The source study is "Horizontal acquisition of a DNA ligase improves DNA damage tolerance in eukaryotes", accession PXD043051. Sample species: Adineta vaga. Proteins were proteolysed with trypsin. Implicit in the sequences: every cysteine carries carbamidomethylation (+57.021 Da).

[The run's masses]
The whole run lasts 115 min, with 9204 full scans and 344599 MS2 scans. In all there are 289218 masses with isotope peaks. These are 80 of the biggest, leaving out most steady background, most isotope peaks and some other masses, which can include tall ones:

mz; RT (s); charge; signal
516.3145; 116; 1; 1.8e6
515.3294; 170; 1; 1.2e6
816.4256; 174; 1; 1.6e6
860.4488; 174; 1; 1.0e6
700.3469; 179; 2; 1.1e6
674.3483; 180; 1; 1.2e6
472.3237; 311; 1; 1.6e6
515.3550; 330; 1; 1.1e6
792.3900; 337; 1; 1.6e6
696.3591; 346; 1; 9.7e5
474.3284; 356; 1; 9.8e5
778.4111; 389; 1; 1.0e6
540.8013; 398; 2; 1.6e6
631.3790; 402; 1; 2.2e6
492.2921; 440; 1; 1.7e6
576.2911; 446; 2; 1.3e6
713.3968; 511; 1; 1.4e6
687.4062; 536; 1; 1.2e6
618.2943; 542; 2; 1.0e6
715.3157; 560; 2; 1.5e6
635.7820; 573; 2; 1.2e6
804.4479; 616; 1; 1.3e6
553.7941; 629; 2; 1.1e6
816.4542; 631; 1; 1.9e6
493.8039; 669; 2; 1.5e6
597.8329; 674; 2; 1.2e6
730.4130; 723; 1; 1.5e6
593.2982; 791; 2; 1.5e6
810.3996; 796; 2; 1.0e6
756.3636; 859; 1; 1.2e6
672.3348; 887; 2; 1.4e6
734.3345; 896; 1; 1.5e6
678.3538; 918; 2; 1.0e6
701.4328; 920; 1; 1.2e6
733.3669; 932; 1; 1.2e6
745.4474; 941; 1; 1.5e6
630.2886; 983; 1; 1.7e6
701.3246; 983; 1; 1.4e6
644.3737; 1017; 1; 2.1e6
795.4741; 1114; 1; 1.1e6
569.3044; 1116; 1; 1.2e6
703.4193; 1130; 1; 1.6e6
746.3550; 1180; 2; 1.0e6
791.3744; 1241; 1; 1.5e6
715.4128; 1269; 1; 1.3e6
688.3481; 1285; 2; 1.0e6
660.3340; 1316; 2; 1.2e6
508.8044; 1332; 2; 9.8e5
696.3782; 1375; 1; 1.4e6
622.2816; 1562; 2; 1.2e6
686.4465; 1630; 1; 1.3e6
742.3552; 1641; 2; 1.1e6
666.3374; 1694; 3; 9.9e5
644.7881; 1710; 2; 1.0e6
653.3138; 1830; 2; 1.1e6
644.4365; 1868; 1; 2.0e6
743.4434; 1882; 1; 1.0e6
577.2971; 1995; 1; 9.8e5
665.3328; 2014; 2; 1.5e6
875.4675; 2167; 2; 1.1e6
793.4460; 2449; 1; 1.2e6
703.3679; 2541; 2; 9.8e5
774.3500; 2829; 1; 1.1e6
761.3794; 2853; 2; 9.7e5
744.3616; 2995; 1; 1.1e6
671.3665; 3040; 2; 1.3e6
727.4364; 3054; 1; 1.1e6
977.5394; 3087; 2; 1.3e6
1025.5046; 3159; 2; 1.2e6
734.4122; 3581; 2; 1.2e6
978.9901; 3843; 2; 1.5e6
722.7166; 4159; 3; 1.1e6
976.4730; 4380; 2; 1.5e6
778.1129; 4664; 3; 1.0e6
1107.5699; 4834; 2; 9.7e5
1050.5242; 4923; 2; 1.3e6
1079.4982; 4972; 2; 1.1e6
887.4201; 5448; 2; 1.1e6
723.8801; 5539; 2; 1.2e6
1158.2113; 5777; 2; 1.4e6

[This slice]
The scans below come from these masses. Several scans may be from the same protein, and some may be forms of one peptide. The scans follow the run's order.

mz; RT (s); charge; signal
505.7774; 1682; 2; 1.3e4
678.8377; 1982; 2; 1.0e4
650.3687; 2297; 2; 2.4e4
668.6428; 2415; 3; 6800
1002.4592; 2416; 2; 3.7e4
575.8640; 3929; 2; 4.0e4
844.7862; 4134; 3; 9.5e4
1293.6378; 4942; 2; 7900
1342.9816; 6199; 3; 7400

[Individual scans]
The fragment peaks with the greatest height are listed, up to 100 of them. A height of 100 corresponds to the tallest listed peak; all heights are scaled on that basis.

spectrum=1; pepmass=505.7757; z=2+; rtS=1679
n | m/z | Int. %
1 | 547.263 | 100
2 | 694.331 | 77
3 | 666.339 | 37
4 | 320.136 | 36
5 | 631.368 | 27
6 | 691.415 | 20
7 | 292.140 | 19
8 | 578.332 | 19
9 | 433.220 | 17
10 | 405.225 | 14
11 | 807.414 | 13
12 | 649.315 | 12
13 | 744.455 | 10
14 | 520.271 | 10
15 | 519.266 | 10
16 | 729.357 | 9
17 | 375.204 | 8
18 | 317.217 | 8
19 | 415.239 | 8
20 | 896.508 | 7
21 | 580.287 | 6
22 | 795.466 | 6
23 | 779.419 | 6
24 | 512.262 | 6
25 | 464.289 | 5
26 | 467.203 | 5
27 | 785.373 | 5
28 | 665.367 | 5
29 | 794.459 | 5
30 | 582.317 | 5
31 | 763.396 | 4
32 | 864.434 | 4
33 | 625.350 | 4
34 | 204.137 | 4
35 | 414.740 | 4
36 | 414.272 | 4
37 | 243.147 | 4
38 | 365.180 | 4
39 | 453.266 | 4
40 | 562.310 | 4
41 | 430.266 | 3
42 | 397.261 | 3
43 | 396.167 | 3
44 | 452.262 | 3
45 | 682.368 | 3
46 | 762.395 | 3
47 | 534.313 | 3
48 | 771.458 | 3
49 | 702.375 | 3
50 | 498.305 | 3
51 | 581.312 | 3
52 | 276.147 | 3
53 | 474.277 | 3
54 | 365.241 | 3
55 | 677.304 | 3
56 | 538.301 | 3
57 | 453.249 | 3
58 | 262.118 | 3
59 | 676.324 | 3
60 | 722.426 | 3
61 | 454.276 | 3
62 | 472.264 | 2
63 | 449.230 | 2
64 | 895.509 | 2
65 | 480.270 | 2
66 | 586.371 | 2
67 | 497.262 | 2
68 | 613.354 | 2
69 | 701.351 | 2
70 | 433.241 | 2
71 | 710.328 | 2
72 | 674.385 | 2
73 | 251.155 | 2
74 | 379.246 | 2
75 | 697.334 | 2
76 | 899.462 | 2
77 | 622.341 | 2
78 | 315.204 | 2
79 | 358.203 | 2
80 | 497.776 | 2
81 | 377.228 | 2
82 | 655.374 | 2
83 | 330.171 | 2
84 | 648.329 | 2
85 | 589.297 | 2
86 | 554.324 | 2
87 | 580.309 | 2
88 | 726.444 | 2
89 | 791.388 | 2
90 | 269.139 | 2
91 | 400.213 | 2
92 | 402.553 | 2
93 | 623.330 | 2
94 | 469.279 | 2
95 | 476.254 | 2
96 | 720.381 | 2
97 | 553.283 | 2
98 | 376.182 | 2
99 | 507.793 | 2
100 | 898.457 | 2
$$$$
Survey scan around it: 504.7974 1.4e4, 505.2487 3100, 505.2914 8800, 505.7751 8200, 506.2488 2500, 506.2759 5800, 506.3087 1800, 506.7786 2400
Likeliest peptide: no reliable match

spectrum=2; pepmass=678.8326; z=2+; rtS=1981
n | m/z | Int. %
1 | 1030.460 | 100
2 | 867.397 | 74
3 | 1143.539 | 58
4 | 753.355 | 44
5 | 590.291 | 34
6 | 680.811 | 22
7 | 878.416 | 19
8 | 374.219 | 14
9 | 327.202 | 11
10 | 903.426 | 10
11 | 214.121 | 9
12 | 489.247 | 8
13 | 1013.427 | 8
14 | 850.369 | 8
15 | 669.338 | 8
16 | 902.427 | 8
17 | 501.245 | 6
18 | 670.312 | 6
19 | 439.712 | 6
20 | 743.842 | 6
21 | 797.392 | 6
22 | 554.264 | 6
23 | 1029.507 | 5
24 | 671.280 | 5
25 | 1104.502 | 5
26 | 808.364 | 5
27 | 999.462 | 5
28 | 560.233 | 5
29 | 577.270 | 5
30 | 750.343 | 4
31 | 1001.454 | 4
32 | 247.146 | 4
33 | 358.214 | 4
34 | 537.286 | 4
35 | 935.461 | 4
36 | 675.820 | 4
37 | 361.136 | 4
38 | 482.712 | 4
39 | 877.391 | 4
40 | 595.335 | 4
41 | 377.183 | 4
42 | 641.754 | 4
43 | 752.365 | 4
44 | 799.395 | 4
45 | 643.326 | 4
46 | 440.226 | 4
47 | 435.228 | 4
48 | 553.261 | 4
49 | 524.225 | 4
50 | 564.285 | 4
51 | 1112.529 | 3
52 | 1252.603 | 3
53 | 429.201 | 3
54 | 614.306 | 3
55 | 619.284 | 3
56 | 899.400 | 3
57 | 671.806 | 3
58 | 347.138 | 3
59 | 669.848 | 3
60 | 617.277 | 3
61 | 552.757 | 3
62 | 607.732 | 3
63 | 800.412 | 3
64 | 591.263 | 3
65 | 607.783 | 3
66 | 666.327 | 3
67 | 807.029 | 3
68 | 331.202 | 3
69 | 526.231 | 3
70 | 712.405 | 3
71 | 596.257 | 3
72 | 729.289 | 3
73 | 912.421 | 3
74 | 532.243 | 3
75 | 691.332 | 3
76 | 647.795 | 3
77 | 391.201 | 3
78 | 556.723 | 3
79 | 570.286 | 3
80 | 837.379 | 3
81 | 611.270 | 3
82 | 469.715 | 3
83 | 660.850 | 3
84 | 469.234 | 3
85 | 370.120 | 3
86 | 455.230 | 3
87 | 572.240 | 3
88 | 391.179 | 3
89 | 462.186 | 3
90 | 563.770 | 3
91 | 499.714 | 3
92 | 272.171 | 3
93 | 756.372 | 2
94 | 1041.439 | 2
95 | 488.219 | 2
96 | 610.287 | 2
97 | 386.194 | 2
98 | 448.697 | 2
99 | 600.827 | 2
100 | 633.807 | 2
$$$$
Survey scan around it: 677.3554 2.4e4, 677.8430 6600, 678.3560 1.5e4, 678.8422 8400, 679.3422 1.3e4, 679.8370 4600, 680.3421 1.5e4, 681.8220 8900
Likeliest peptide: NVIYNYTDAQR [high]
Protein: ENTH domain-containing protein (OKA104_LOCUS8721, A0A815JVB6, Adineta steineri)
What each peak is: [(214.121, "b2"), (327.202, "b3"), (374.219, "y3"), (377.183, "y6^2+"), (391.201, "internal-IYN"), (489.247, "y4"), (554.264, "internal-IYNY"), (563.770, "y9-17^2+"), (590.291, "y5"), (670.312, "p-17^2+"), (750.343, "b6-17"), (753.355, "y6"), (850.369, "y7-17"), (867.397, "y7"), (1013.427, "y8-17"), (1030.460, "y8"), (1143.539, "y9")]

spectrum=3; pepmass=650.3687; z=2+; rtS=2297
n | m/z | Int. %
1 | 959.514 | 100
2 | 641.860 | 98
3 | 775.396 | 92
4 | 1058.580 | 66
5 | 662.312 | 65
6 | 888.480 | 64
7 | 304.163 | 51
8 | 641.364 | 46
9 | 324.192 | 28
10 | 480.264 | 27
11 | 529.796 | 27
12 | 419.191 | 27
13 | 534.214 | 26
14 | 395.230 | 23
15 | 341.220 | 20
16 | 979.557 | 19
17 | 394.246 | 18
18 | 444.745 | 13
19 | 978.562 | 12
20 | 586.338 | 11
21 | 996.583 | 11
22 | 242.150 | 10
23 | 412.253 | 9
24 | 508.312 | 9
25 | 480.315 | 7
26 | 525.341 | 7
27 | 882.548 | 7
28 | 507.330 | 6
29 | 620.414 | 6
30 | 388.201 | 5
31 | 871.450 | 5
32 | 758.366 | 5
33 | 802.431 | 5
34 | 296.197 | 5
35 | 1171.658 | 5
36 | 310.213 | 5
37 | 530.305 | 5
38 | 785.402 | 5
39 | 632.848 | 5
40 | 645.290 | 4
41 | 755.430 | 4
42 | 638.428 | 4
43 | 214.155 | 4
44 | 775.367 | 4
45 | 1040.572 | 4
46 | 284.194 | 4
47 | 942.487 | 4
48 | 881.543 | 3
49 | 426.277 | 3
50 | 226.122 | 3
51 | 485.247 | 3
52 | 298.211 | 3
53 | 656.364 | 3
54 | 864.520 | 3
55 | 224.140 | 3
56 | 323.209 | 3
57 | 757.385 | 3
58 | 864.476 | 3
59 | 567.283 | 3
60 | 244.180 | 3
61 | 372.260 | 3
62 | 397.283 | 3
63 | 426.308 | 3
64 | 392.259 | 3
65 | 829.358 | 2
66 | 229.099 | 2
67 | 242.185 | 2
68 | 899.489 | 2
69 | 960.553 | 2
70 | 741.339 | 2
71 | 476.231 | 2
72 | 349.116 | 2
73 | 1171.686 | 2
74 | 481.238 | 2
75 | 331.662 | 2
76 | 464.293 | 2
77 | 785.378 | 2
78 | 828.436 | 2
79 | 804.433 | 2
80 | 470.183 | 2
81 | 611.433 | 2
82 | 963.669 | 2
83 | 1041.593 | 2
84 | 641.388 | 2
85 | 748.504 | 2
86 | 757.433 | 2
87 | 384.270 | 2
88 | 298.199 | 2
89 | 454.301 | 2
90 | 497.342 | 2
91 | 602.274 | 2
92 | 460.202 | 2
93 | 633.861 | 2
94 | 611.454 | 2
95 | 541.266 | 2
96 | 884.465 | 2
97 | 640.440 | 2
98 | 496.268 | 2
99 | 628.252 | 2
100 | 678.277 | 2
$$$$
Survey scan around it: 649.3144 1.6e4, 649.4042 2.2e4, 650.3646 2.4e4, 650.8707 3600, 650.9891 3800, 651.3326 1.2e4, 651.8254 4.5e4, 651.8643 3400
Likeliest peptide: QLVALLKDDER [high]
Protein: ENTH domain-containing protein (OKA104_LOCUS8721, A0A815JVB6, Adineta steineri)
What each peak is: [(214.155, "a2"), (224.140, "b2-18"), (242.150, "b2"), (242.185, "internal-LK"), (298.211, "internal-ALL"), (304.163, "y2"), (323.209, "b3-18"), (324.192, "b3-17"), (331.662, "y5^2+"), (341.220, "b3"), (388.201, "y6^2+"), (394.246, "b4-18"), (395.230, "b4-17"), (397.283, "internal-LVAL"), (412.253, "b4"), (419.191, "y3"), (426.308, "internal-ALLK"), (444.745, "y7^2+"), (480.264, "y8^2+"), (497.342, "a5"), (507.330, "b5-18"), (508.312, "b5-17"), (525.341, "b5"), (529.796, "y9^2+"), (534.214, "y4"), (586.338, "y10^2+"), (620.414, "b6-18"), (638.428, "b6"), (641.364, "p-18^2+"), (641.860, "p-17^2+"), (645.290, "y5-17"), (662.312, "y5"), (748.504, "b7-18"), (757.385, "y6-18"), (758.366, "y6-17"), (775.396, "y6"), (864.520, "b8-17"), (871.450, "y7-17"), (881.543, "b8"), (888.480, "y7"), (942.487, "y8-17"), (959.514, "y8"), (978.562, "b9-18"), (979.557, "b9-17"), (996.583, "b9"), (1040.572, "y9-18"), (1058.580, "y9"), (1171.658, "y10")]

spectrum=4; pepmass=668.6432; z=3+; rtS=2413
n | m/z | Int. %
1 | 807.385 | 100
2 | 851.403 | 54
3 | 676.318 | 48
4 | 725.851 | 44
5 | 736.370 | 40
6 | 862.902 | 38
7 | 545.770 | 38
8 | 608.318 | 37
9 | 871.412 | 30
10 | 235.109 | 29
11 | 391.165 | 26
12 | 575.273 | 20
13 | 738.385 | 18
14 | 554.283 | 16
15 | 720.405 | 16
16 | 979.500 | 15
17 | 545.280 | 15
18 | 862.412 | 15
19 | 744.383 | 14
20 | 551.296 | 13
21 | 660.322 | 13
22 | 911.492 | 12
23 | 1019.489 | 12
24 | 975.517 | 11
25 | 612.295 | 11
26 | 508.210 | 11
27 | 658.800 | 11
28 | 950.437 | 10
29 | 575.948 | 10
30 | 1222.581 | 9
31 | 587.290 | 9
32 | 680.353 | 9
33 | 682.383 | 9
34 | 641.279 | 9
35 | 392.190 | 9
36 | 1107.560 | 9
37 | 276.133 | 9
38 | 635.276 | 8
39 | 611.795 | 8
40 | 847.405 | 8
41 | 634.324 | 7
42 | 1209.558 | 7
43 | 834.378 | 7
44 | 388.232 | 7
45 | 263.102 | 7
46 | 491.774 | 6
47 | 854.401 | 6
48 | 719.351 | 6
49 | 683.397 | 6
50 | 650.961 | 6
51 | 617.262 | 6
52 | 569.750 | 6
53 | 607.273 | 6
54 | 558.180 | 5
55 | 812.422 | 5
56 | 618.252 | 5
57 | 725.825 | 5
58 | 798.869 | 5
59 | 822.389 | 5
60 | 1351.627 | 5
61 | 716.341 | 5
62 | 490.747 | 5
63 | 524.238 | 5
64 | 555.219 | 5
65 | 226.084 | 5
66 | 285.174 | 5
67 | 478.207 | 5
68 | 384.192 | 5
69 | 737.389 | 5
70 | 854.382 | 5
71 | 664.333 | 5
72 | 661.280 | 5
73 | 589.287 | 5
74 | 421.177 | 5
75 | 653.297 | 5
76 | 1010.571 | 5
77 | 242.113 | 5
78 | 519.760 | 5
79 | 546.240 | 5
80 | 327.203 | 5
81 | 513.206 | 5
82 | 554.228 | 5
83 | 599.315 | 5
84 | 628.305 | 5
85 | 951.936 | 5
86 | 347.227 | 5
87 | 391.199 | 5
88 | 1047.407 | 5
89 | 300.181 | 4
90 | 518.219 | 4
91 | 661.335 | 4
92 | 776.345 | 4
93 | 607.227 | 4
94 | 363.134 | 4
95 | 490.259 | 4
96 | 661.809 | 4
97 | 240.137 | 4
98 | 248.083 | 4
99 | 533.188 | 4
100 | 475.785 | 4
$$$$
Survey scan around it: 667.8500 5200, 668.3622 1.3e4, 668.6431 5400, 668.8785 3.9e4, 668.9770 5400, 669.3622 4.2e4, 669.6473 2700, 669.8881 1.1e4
Likeliest peptide: DFQYVEDQKDQGYNVR [high]
Protein: ENTH domain-containing protein (OKA104_LOCUS8721, A0A815JVB6, Adineta steineri)
What each peak is: [(235.109, "a2"), (263.102, "b2"), (276.133, "internal-FQ"), (388.232, "y3"), (391.165, "b3"), (391.199, "internal-QYV"), (490.259, "y8^2+"), (545.280, "y9-18^2+"), (545.770, "y9-17^2+"), (551.296, "y4"), (554.228, "b4"), (554.283, "y9^2+"), (608.318, "y5"), (611.795, "y10^2+"), (612.295, "y10^2+ isotope"), (653.297, "b5"), (676.318, "y11^2+"), (719.351, "y6-17"), (725.851, "y12^2+"), (736.370, "y6"), (798.869, "y13-17^2+"), (807.385, "y13^2+"), (834.378, "y7-17"), (851.403, "y7"), (862.412, "y14-18^2+"), (862.902, "y14-17^2+"), (871.412, "y14^2+"), (979.500, "y8"), (1107.560, "y9"), (1222.581, "y10"), (1351.627, "y11")]

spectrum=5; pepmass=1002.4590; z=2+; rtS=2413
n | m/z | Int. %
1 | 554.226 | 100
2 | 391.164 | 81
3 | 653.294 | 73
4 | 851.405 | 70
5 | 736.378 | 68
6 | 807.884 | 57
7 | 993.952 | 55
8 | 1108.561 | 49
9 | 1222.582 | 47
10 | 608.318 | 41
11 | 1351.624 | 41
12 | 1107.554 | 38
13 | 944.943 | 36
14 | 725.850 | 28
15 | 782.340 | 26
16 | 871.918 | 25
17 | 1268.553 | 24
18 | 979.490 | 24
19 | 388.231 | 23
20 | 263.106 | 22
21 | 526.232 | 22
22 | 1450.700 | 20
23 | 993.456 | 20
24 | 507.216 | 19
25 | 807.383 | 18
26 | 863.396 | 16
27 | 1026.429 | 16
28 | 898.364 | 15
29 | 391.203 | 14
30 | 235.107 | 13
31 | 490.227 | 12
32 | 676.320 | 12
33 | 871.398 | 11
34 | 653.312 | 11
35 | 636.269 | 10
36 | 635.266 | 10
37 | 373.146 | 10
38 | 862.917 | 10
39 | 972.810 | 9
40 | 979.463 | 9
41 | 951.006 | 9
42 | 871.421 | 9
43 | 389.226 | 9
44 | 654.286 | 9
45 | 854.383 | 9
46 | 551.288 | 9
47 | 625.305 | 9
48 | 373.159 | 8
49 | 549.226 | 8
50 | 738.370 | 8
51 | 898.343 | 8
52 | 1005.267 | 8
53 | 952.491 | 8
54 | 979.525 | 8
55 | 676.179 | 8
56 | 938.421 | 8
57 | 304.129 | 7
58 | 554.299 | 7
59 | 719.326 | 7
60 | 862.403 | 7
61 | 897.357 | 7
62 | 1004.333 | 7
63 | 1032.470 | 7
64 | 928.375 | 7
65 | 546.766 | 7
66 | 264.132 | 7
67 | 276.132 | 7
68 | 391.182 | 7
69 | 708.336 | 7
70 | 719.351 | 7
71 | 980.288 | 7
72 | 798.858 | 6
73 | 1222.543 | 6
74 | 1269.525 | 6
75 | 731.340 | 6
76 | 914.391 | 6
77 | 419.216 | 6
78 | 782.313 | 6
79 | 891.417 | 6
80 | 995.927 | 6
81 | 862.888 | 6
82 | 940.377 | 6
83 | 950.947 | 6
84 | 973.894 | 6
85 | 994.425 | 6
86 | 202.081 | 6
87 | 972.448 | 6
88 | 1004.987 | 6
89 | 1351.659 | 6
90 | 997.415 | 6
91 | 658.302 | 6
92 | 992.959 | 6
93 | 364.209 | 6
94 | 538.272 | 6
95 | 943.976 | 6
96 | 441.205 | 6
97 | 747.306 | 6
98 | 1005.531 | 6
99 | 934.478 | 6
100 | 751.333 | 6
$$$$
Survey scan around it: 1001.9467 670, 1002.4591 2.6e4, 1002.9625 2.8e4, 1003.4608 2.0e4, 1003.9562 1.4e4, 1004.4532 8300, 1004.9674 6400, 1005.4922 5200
Same neutral mass as scan 4, at another charge and at about the same time. Recurring here: that scan's y8, y9, y10, y11, y11^2+, y12^2+, y13^2+ and y14^2+.
Likeliest peptide: DFQYVEDQKDQGYNVR [high]
Protein: ENTH domain-containing protein (OKA104_LOCUS8721, A0A815JVB6, Adineta steineri)
What each peak is: [(235.107, "a2"), (263.106, "b2"), (276.132, "internal-FQ"), (373.146, "b3-18"), (388.231, "y3"), (391.164, "b3"), (526.232, "a4"), (551.288, "y4"), (554.226, "b4"), (608.318, "y5"), (636.269, "b5-17"), (653.294, "b5"), (676.320, "y11^2+"), (719.351, "y6-17"), (725.850, "y12^2+"), (736.378, "y6"), (782.340, "b6"), (798.858, "y13-17^2+"), (807.383, "y13^2+"), (851.405, "y7"), (862.403, "y14-18^2+"), (862.888, "y14-17^2+"), (871.421, "y14^2+"), (897.357, "b7"), (944.943, "y15^2+"), (979.490, "y8"), (993.456, "p-18^2+"), (993.952, "p-17^2+"), (1107.554, "y9"), (1108.561, "y9 isotope"), (1222.582, "y10"), (1268.553, "b10"), (1351.624, "y11"), (1450.700, "y12")]

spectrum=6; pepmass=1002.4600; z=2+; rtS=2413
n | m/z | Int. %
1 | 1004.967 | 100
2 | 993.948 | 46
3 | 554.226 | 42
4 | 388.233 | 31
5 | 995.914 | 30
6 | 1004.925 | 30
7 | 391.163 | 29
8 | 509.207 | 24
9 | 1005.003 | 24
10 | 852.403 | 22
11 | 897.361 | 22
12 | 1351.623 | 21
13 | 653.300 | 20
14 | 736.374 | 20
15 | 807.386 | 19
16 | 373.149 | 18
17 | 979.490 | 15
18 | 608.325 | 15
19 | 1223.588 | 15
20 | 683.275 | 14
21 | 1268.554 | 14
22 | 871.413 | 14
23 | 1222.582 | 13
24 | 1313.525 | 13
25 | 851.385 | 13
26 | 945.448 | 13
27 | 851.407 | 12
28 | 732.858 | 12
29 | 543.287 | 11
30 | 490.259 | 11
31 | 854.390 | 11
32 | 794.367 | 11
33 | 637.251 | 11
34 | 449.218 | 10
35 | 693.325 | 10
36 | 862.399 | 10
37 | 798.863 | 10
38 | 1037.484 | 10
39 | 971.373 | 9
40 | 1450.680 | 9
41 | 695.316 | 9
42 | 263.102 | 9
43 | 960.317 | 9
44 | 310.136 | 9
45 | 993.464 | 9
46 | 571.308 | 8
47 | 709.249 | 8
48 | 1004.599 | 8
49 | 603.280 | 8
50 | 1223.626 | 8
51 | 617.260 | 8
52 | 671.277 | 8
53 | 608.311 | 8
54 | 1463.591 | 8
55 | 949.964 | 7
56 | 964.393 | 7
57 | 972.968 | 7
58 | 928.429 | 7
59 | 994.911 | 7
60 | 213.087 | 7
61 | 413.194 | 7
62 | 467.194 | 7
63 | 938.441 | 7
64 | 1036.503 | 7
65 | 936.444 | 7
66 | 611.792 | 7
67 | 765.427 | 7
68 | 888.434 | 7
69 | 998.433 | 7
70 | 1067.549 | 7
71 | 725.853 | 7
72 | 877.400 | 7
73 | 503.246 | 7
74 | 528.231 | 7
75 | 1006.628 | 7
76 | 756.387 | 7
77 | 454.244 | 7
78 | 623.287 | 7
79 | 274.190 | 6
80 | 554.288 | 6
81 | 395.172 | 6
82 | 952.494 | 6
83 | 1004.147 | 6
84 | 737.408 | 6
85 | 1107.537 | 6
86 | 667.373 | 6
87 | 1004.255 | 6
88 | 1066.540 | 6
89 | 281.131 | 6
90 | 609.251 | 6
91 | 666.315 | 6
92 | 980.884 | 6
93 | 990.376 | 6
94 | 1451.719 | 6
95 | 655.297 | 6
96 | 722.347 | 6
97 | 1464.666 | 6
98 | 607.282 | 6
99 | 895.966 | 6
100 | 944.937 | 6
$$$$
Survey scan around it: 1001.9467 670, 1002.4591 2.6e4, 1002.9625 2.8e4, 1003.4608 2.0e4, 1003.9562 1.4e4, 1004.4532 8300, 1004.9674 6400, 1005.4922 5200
Same precursor as scan 5 and at about the same time. Recurring here: that scan's y9, y10, y11, y12, y12^2+, y13^2+, y14^2+ and y15^2+.
Likeliest peptide: DFQYVEDQKDQGYNVR [high]
Protein: ENTH domain-containing protein (OKA104_LOCUS8721, A0A815JVB6, Adineta steineri)
What each peak is: [(263.102, "b2"), (274.190, "y2"), (373.149, "b3-18"), (388.233, "y3"), (391.163, "b3"), (490.259, "y8^2+"), (554.226, "b4"), (554.288, "y9^2+"), (603.280, "y10-17^2+"), (608.311, "y5"), (611.792, "y10^2+"), (653.300, "b5"), (725.853, "y12^2+"), (736.374, "y6"), (798.863, "y13-17^2+"), (807.386, "y13^2+"), (851.407, "y7"), (862.399, "y14-18^2+"), (871.413, "y14^2+"), (897.361, "b7"), (936.444, "y15-17^2+"), (944.937, "y15^2+"), (979.490, "y8"), (993.464, "p-18^2+"), (993.948, "p-17^2+"), (1107.537, "y9"), (1222.582, "y10"), (1223.588, "y10 isotope"), (1268.554, "b10"), (1351.623, "y11"), (1450.680, "y12")]

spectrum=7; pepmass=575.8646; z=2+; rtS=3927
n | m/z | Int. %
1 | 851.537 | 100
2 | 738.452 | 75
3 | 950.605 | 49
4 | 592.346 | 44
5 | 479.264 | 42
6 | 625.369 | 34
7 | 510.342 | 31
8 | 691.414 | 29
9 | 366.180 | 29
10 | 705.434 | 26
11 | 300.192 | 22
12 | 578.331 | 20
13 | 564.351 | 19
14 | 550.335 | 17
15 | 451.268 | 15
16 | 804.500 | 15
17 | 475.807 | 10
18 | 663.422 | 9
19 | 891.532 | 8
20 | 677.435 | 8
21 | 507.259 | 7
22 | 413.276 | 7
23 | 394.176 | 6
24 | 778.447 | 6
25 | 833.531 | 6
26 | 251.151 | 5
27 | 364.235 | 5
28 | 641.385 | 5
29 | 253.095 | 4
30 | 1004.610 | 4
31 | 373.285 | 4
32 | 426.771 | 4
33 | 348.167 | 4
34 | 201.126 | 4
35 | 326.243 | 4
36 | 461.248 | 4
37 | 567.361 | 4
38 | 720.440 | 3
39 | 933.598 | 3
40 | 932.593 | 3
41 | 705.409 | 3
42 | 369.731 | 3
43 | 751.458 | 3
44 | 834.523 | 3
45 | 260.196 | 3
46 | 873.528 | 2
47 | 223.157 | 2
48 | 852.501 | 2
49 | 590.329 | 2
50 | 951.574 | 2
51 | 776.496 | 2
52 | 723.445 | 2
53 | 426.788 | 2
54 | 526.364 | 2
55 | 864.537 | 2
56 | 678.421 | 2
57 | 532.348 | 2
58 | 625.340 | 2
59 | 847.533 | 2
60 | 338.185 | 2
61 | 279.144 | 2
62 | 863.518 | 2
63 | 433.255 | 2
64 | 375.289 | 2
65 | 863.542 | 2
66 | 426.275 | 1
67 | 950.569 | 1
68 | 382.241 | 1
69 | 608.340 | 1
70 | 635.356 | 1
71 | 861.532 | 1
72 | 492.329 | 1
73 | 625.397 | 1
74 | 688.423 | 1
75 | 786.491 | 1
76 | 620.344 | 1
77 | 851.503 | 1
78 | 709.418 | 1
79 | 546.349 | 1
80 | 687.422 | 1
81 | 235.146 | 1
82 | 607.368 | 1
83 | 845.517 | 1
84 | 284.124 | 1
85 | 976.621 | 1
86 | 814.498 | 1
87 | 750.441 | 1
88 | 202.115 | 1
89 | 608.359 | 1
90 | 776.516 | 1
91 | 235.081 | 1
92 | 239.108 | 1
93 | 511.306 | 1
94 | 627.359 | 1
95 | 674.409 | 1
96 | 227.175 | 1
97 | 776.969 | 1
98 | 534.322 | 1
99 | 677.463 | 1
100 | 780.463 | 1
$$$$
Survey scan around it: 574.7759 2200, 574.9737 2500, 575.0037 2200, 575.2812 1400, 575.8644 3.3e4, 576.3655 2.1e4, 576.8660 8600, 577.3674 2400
Likeliest peptide: SLVLLDHLIK [high]
Protein: ENTH domain-containing protein (OKA104_LOCUS8721, A0A815JVB6, Adineta steineri)
What each peak is: [(201.126, "b2"), (223.157, "internal-HL-28"), (227.175, "internal-LL"), (251.151, "internal-HL"), (253.095, "internal-DH"), (260.196, "y2"), (300.192, "b3"), (326.243, "internal-LVL"), (364.235, "internal-HLI"), (366.180, "internal-LDH"), (369.731, "y6^2+"), (373.285, "y3"), (413.276, "b4"), (426.275, "y7^2+"), (475.807, "y8^2+"), (479.264, "internal-LLDH"), (492.329, "y4-18"), (510.342, "y4"), (526.364, "b5"), (532.348, "y9^2+"), (608.340, "y5-17"), (625.369, "y5"), (641.385, "b6"), (720.440, "y6-18"), (738.452, "y6"), (778.447, "b7"), (833.531, "y7-18"), (851.537, "y7"), (863.542, "a8"), (873.528, "b8-18"), (891.532, "b8"), (932.593, "y8-18"), (933.598, "y8-18 isotope"), (950.605, "y8"), (976.621, "a9"), (1004.610, "b9")]

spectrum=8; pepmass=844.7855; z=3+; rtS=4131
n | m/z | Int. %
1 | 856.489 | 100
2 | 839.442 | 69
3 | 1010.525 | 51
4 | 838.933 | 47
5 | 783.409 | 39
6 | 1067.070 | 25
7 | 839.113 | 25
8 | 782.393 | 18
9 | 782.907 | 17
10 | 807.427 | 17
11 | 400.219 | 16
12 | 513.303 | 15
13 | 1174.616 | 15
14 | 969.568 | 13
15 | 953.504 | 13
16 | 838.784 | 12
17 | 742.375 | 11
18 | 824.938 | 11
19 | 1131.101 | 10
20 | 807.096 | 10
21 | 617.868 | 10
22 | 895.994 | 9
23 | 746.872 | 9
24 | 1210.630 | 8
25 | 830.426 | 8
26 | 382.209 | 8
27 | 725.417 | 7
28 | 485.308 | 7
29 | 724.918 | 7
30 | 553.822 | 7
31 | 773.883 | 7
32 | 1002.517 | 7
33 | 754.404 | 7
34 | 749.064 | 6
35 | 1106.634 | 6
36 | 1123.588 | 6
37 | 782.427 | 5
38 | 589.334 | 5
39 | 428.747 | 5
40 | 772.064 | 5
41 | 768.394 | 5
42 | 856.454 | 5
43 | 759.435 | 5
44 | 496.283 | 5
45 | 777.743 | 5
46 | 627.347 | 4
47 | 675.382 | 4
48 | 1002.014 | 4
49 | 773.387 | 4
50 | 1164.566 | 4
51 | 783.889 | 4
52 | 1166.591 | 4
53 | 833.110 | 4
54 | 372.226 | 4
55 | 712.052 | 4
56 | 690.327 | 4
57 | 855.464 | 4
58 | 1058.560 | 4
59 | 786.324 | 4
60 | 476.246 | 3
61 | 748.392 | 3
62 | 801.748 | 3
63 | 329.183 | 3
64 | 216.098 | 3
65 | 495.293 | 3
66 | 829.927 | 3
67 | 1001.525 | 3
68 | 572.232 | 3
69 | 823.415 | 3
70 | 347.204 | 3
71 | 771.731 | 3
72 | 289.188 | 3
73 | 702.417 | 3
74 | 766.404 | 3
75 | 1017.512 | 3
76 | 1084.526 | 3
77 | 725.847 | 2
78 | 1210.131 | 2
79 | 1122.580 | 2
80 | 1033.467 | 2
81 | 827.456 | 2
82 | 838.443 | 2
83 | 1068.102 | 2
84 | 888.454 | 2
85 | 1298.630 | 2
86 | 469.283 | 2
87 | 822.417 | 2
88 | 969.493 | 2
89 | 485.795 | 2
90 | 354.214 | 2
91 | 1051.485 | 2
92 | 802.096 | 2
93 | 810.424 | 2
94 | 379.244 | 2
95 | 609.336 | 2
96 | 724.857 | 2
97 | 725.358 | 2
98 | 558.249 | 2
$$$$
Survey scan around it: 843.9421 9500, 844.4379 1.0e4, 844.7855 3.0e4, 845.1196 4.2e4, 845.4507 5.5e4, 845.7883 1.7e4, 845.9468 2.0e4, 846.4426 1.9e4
Likeliest peptide: no reliable match

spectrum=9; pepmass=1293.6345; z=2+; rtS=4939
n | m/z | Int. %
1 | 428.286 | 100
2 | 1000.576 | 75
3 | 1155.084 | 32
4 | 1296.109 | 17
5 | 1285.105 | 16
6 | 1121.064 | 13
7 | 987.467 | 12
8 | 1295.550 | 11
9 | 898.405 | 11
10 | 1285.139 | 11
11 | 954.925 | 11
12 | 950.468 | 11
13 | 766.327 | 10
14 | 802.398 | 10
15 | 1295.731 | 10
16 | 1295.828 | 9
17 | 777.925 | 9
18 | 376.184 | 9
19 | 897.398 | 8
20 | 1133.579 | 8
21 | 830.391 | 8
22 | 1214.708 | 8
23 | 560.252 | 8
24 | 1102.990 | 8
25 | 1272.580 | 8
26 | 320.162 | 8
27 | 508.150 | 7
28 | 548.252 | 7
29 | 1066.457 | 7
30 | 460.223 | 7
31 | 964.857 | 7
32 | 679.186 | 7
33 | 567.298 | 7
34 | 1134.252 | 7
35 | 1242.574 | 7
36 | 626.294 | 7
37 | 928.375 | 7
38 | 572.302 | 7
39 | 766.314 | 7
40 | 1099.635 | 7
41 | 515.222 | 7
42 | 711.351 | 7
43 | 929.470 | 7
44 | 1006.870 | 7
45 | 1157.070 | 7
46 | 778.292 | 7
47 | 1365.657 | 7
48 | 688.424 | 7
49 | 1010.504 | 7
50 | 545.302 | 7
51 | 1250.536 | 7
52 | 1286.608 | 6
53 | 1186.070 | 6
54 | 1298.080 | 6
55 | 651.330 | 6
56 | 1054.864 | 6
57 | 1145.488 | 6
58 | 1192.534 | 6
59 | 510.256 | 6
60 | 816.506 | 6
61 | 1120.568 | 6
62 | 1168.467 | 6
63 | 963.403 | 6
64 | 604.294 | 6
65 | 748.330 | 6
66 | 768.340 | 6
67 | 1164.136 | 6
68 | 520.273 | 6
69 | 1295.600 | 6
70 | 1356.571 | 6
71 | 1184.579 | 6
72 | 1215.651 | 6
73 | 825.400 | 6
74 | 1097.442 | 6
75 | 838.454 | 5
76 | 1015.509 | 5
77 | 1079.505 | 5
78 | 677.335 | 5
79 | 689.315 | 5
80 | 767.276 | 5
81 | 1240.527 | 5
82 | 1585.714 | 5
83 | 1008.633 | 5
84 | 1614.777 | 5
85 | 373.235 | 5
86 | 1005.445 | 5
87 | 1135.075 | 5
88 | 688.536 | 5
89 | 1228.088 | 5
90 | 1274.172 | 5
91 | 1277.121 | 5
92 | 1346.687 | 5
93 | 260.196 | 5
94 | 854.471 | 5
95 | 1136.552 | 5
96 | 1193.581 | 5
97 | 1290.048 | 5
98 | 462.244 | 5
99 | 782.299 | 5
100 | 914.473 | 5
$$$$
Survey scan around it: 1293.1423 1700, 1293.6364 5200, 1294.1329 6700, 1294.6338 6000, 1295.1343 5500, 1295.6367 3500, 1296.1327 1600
Likeliest peptide: FATVEFSDETSGTN(+0.98)VPSQFIPAIK [medium] or FATVEFSDETSGTNVPSQFIPAIK isolated at M+1 [very low]
Deamidation and a 13C precursor both add about 1 Da.
Protein: Elongation factor G, mitochondrial (EDS130_LOCUS8083, A0A813XGW4, Adineta ricciae), if the peptide is right
What each peak is for the first candidate: [(260.196, "y2"), (320.162, "b3"), (376.184, "internal-VEF"), (428.286, "y4"), (677.335, "b6-18"), (816.506, "y7"), (897.398, "b8"), (1000.576, "y9"), (1099.635, "y10"), (1184.579, "y22^2+"), (1285.105, "p-17^2+")]

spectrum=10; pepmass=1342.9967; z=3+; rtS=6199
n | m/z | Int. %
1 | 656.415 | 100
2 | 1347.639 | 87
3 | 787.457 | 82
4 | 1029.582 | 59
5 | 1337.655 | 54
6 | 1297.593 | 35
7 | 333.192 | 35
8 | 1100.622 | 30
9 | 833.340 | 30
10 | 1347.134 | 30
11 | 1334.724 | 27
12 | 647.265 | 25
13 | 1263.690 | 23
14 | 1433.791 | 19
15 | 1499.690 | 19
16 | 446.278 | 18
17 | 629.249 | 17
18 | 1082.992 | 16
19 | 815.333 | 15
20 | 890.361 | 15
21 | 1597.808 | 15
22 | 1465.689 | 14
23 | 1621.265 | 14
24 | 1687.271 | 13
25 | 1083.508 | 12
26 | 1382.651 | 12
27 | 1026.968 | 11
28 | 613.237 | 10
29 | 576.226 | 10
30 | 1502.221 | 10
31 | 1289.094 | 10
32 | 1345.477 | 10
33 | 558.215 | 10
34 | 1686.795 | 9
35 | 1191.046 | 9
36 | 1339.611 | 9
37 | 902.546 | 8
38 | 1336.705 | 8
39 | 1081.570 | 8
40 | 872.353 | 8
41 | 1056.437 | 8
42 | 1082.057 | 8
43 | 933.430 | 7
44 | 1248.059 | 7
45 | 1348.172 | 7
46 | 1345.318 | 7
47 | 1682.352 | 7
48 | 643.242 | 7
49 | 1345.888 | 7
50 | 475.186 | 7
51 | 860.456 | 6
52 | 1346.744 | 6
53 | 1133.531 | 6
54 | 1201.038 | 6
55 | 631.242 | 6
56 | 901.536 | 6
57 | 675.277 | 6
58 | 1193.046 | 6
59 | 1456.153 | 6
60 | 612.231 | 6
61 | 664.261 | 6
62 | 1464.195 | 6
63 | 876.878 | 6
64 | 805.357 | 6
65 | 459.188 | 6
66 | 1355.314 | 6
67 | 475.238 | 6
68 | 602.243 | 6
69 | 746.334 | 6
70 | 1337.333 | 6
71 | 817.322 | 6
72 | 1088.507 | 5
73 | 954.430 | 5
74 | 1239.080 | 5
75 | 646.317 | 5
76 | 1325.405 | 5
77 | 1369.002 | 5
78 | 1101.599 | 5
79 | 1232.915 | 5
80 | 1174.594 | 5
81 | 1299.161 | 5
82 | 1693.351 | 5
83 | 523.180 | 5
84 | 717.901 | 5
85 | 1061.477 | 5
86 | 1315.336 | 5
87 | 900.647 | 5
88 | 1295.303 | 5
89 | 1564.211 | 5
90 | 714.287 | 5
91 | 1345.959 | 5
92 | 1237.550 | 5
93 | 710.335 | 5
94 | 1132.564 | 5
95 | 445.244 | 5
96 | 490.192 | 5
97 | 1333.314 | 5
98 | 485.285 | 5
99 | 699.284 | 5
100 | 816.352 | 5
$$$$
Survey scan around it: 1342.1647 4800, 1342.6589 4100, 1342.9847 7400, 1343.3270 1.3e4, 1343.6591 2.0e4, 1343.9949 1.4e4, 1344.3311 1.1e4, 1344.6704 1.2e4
Likeliest peptide: SATSNDAWGPSPALMHEIADLTDNVVAYAEIMPIIWK [high]
Protein: ENTH domain-containing protein (OKA104_LOCUS8721, A0A815JVB6, Adineta steineri)
What each peak is: [(333.192, "y2"), (446.278, "y3"), (558.215, "b6-18"), (576.226, "b6"), (629.249, "b7-18"), (647.265, "b7"), (656.415, "y5"), (787.457, "y6"), (815.333, "b8-18"), (833.340, "b8"), (872.353, "b9-18"), (876.878, "b17^2+"), (890.361, "b9"), (933.430, "b18^2+"), (1029.582, "y8"), (1056.437, "b11-18"), (1081.570, "y19^2+"), (1082.992, "b21^2+"), (1100.622, "y9"), (1133.531, "b22^2+"), (1191.046, "b23^2+"), (1248.059, "b24^2+"), (1263.690, "y10"), (1289.094, "b25-17^2+"), (1297.593, "b25^2+"), (1334.724, "y11"), (1337.333, "p-17^3+"), (1347.134, "b26^2+"), (1347.639, "b26^2+ isotope"), (1382.651, "b27^2+"), (1433.791, "y12"), (1464.195, "b28^2+"), (1499.690, "b29^2+"), (1564.211, "b30^2+"), (1597.808, "y29^2+"), (1682.352, "y30-17^2+")]

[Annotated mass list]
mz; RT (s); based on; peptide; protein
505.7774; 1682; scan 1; unlabelled; -
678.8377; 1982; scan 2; NVIYNYTDAQR; ENTH domain-containing protein (A0A815JVB6)
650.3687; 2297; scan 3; QLVALLKDDER; ENTH domain-containing protein (A0A815JVB6)
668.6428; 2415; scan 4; DFQYVEDQKDQGYNVR; ENTH domain-containing protein (A0A815JVB6)
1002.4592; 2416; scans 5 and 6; DFQYVEDQKDQGYNVR; ENTH domain-containing protein (A0A815JVB6)
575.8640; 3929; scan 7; SLVLLDHLIK; ENTH domain-containing protein (A0A815JVB6)
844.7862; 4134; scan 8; unlabelled; -
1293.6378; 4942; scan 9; FATVEFSDETSGTN(+0.98)VPSQFIPAIK (uncertain); Elongation factor G, mitochondrial (A0A813XGW4), if the peptide is right
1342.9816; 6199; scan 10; SATSNDAWGPSPALMHEIADLTDNVVAYAEIMPIIWK; ENTH domain-containing protein (A0A815JVB6)

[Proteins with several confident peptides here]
- Scans 2, 3, 4, 5, 6, 7 and 10: 5 peptides of ENTH domain-containing protein (OKA104_LOCUS8721, A0A815JVB6, Adineta steineri). These scans cover residues 8-18, 22-58, 73-82, 104-119 and 124-134 of its 578 residues.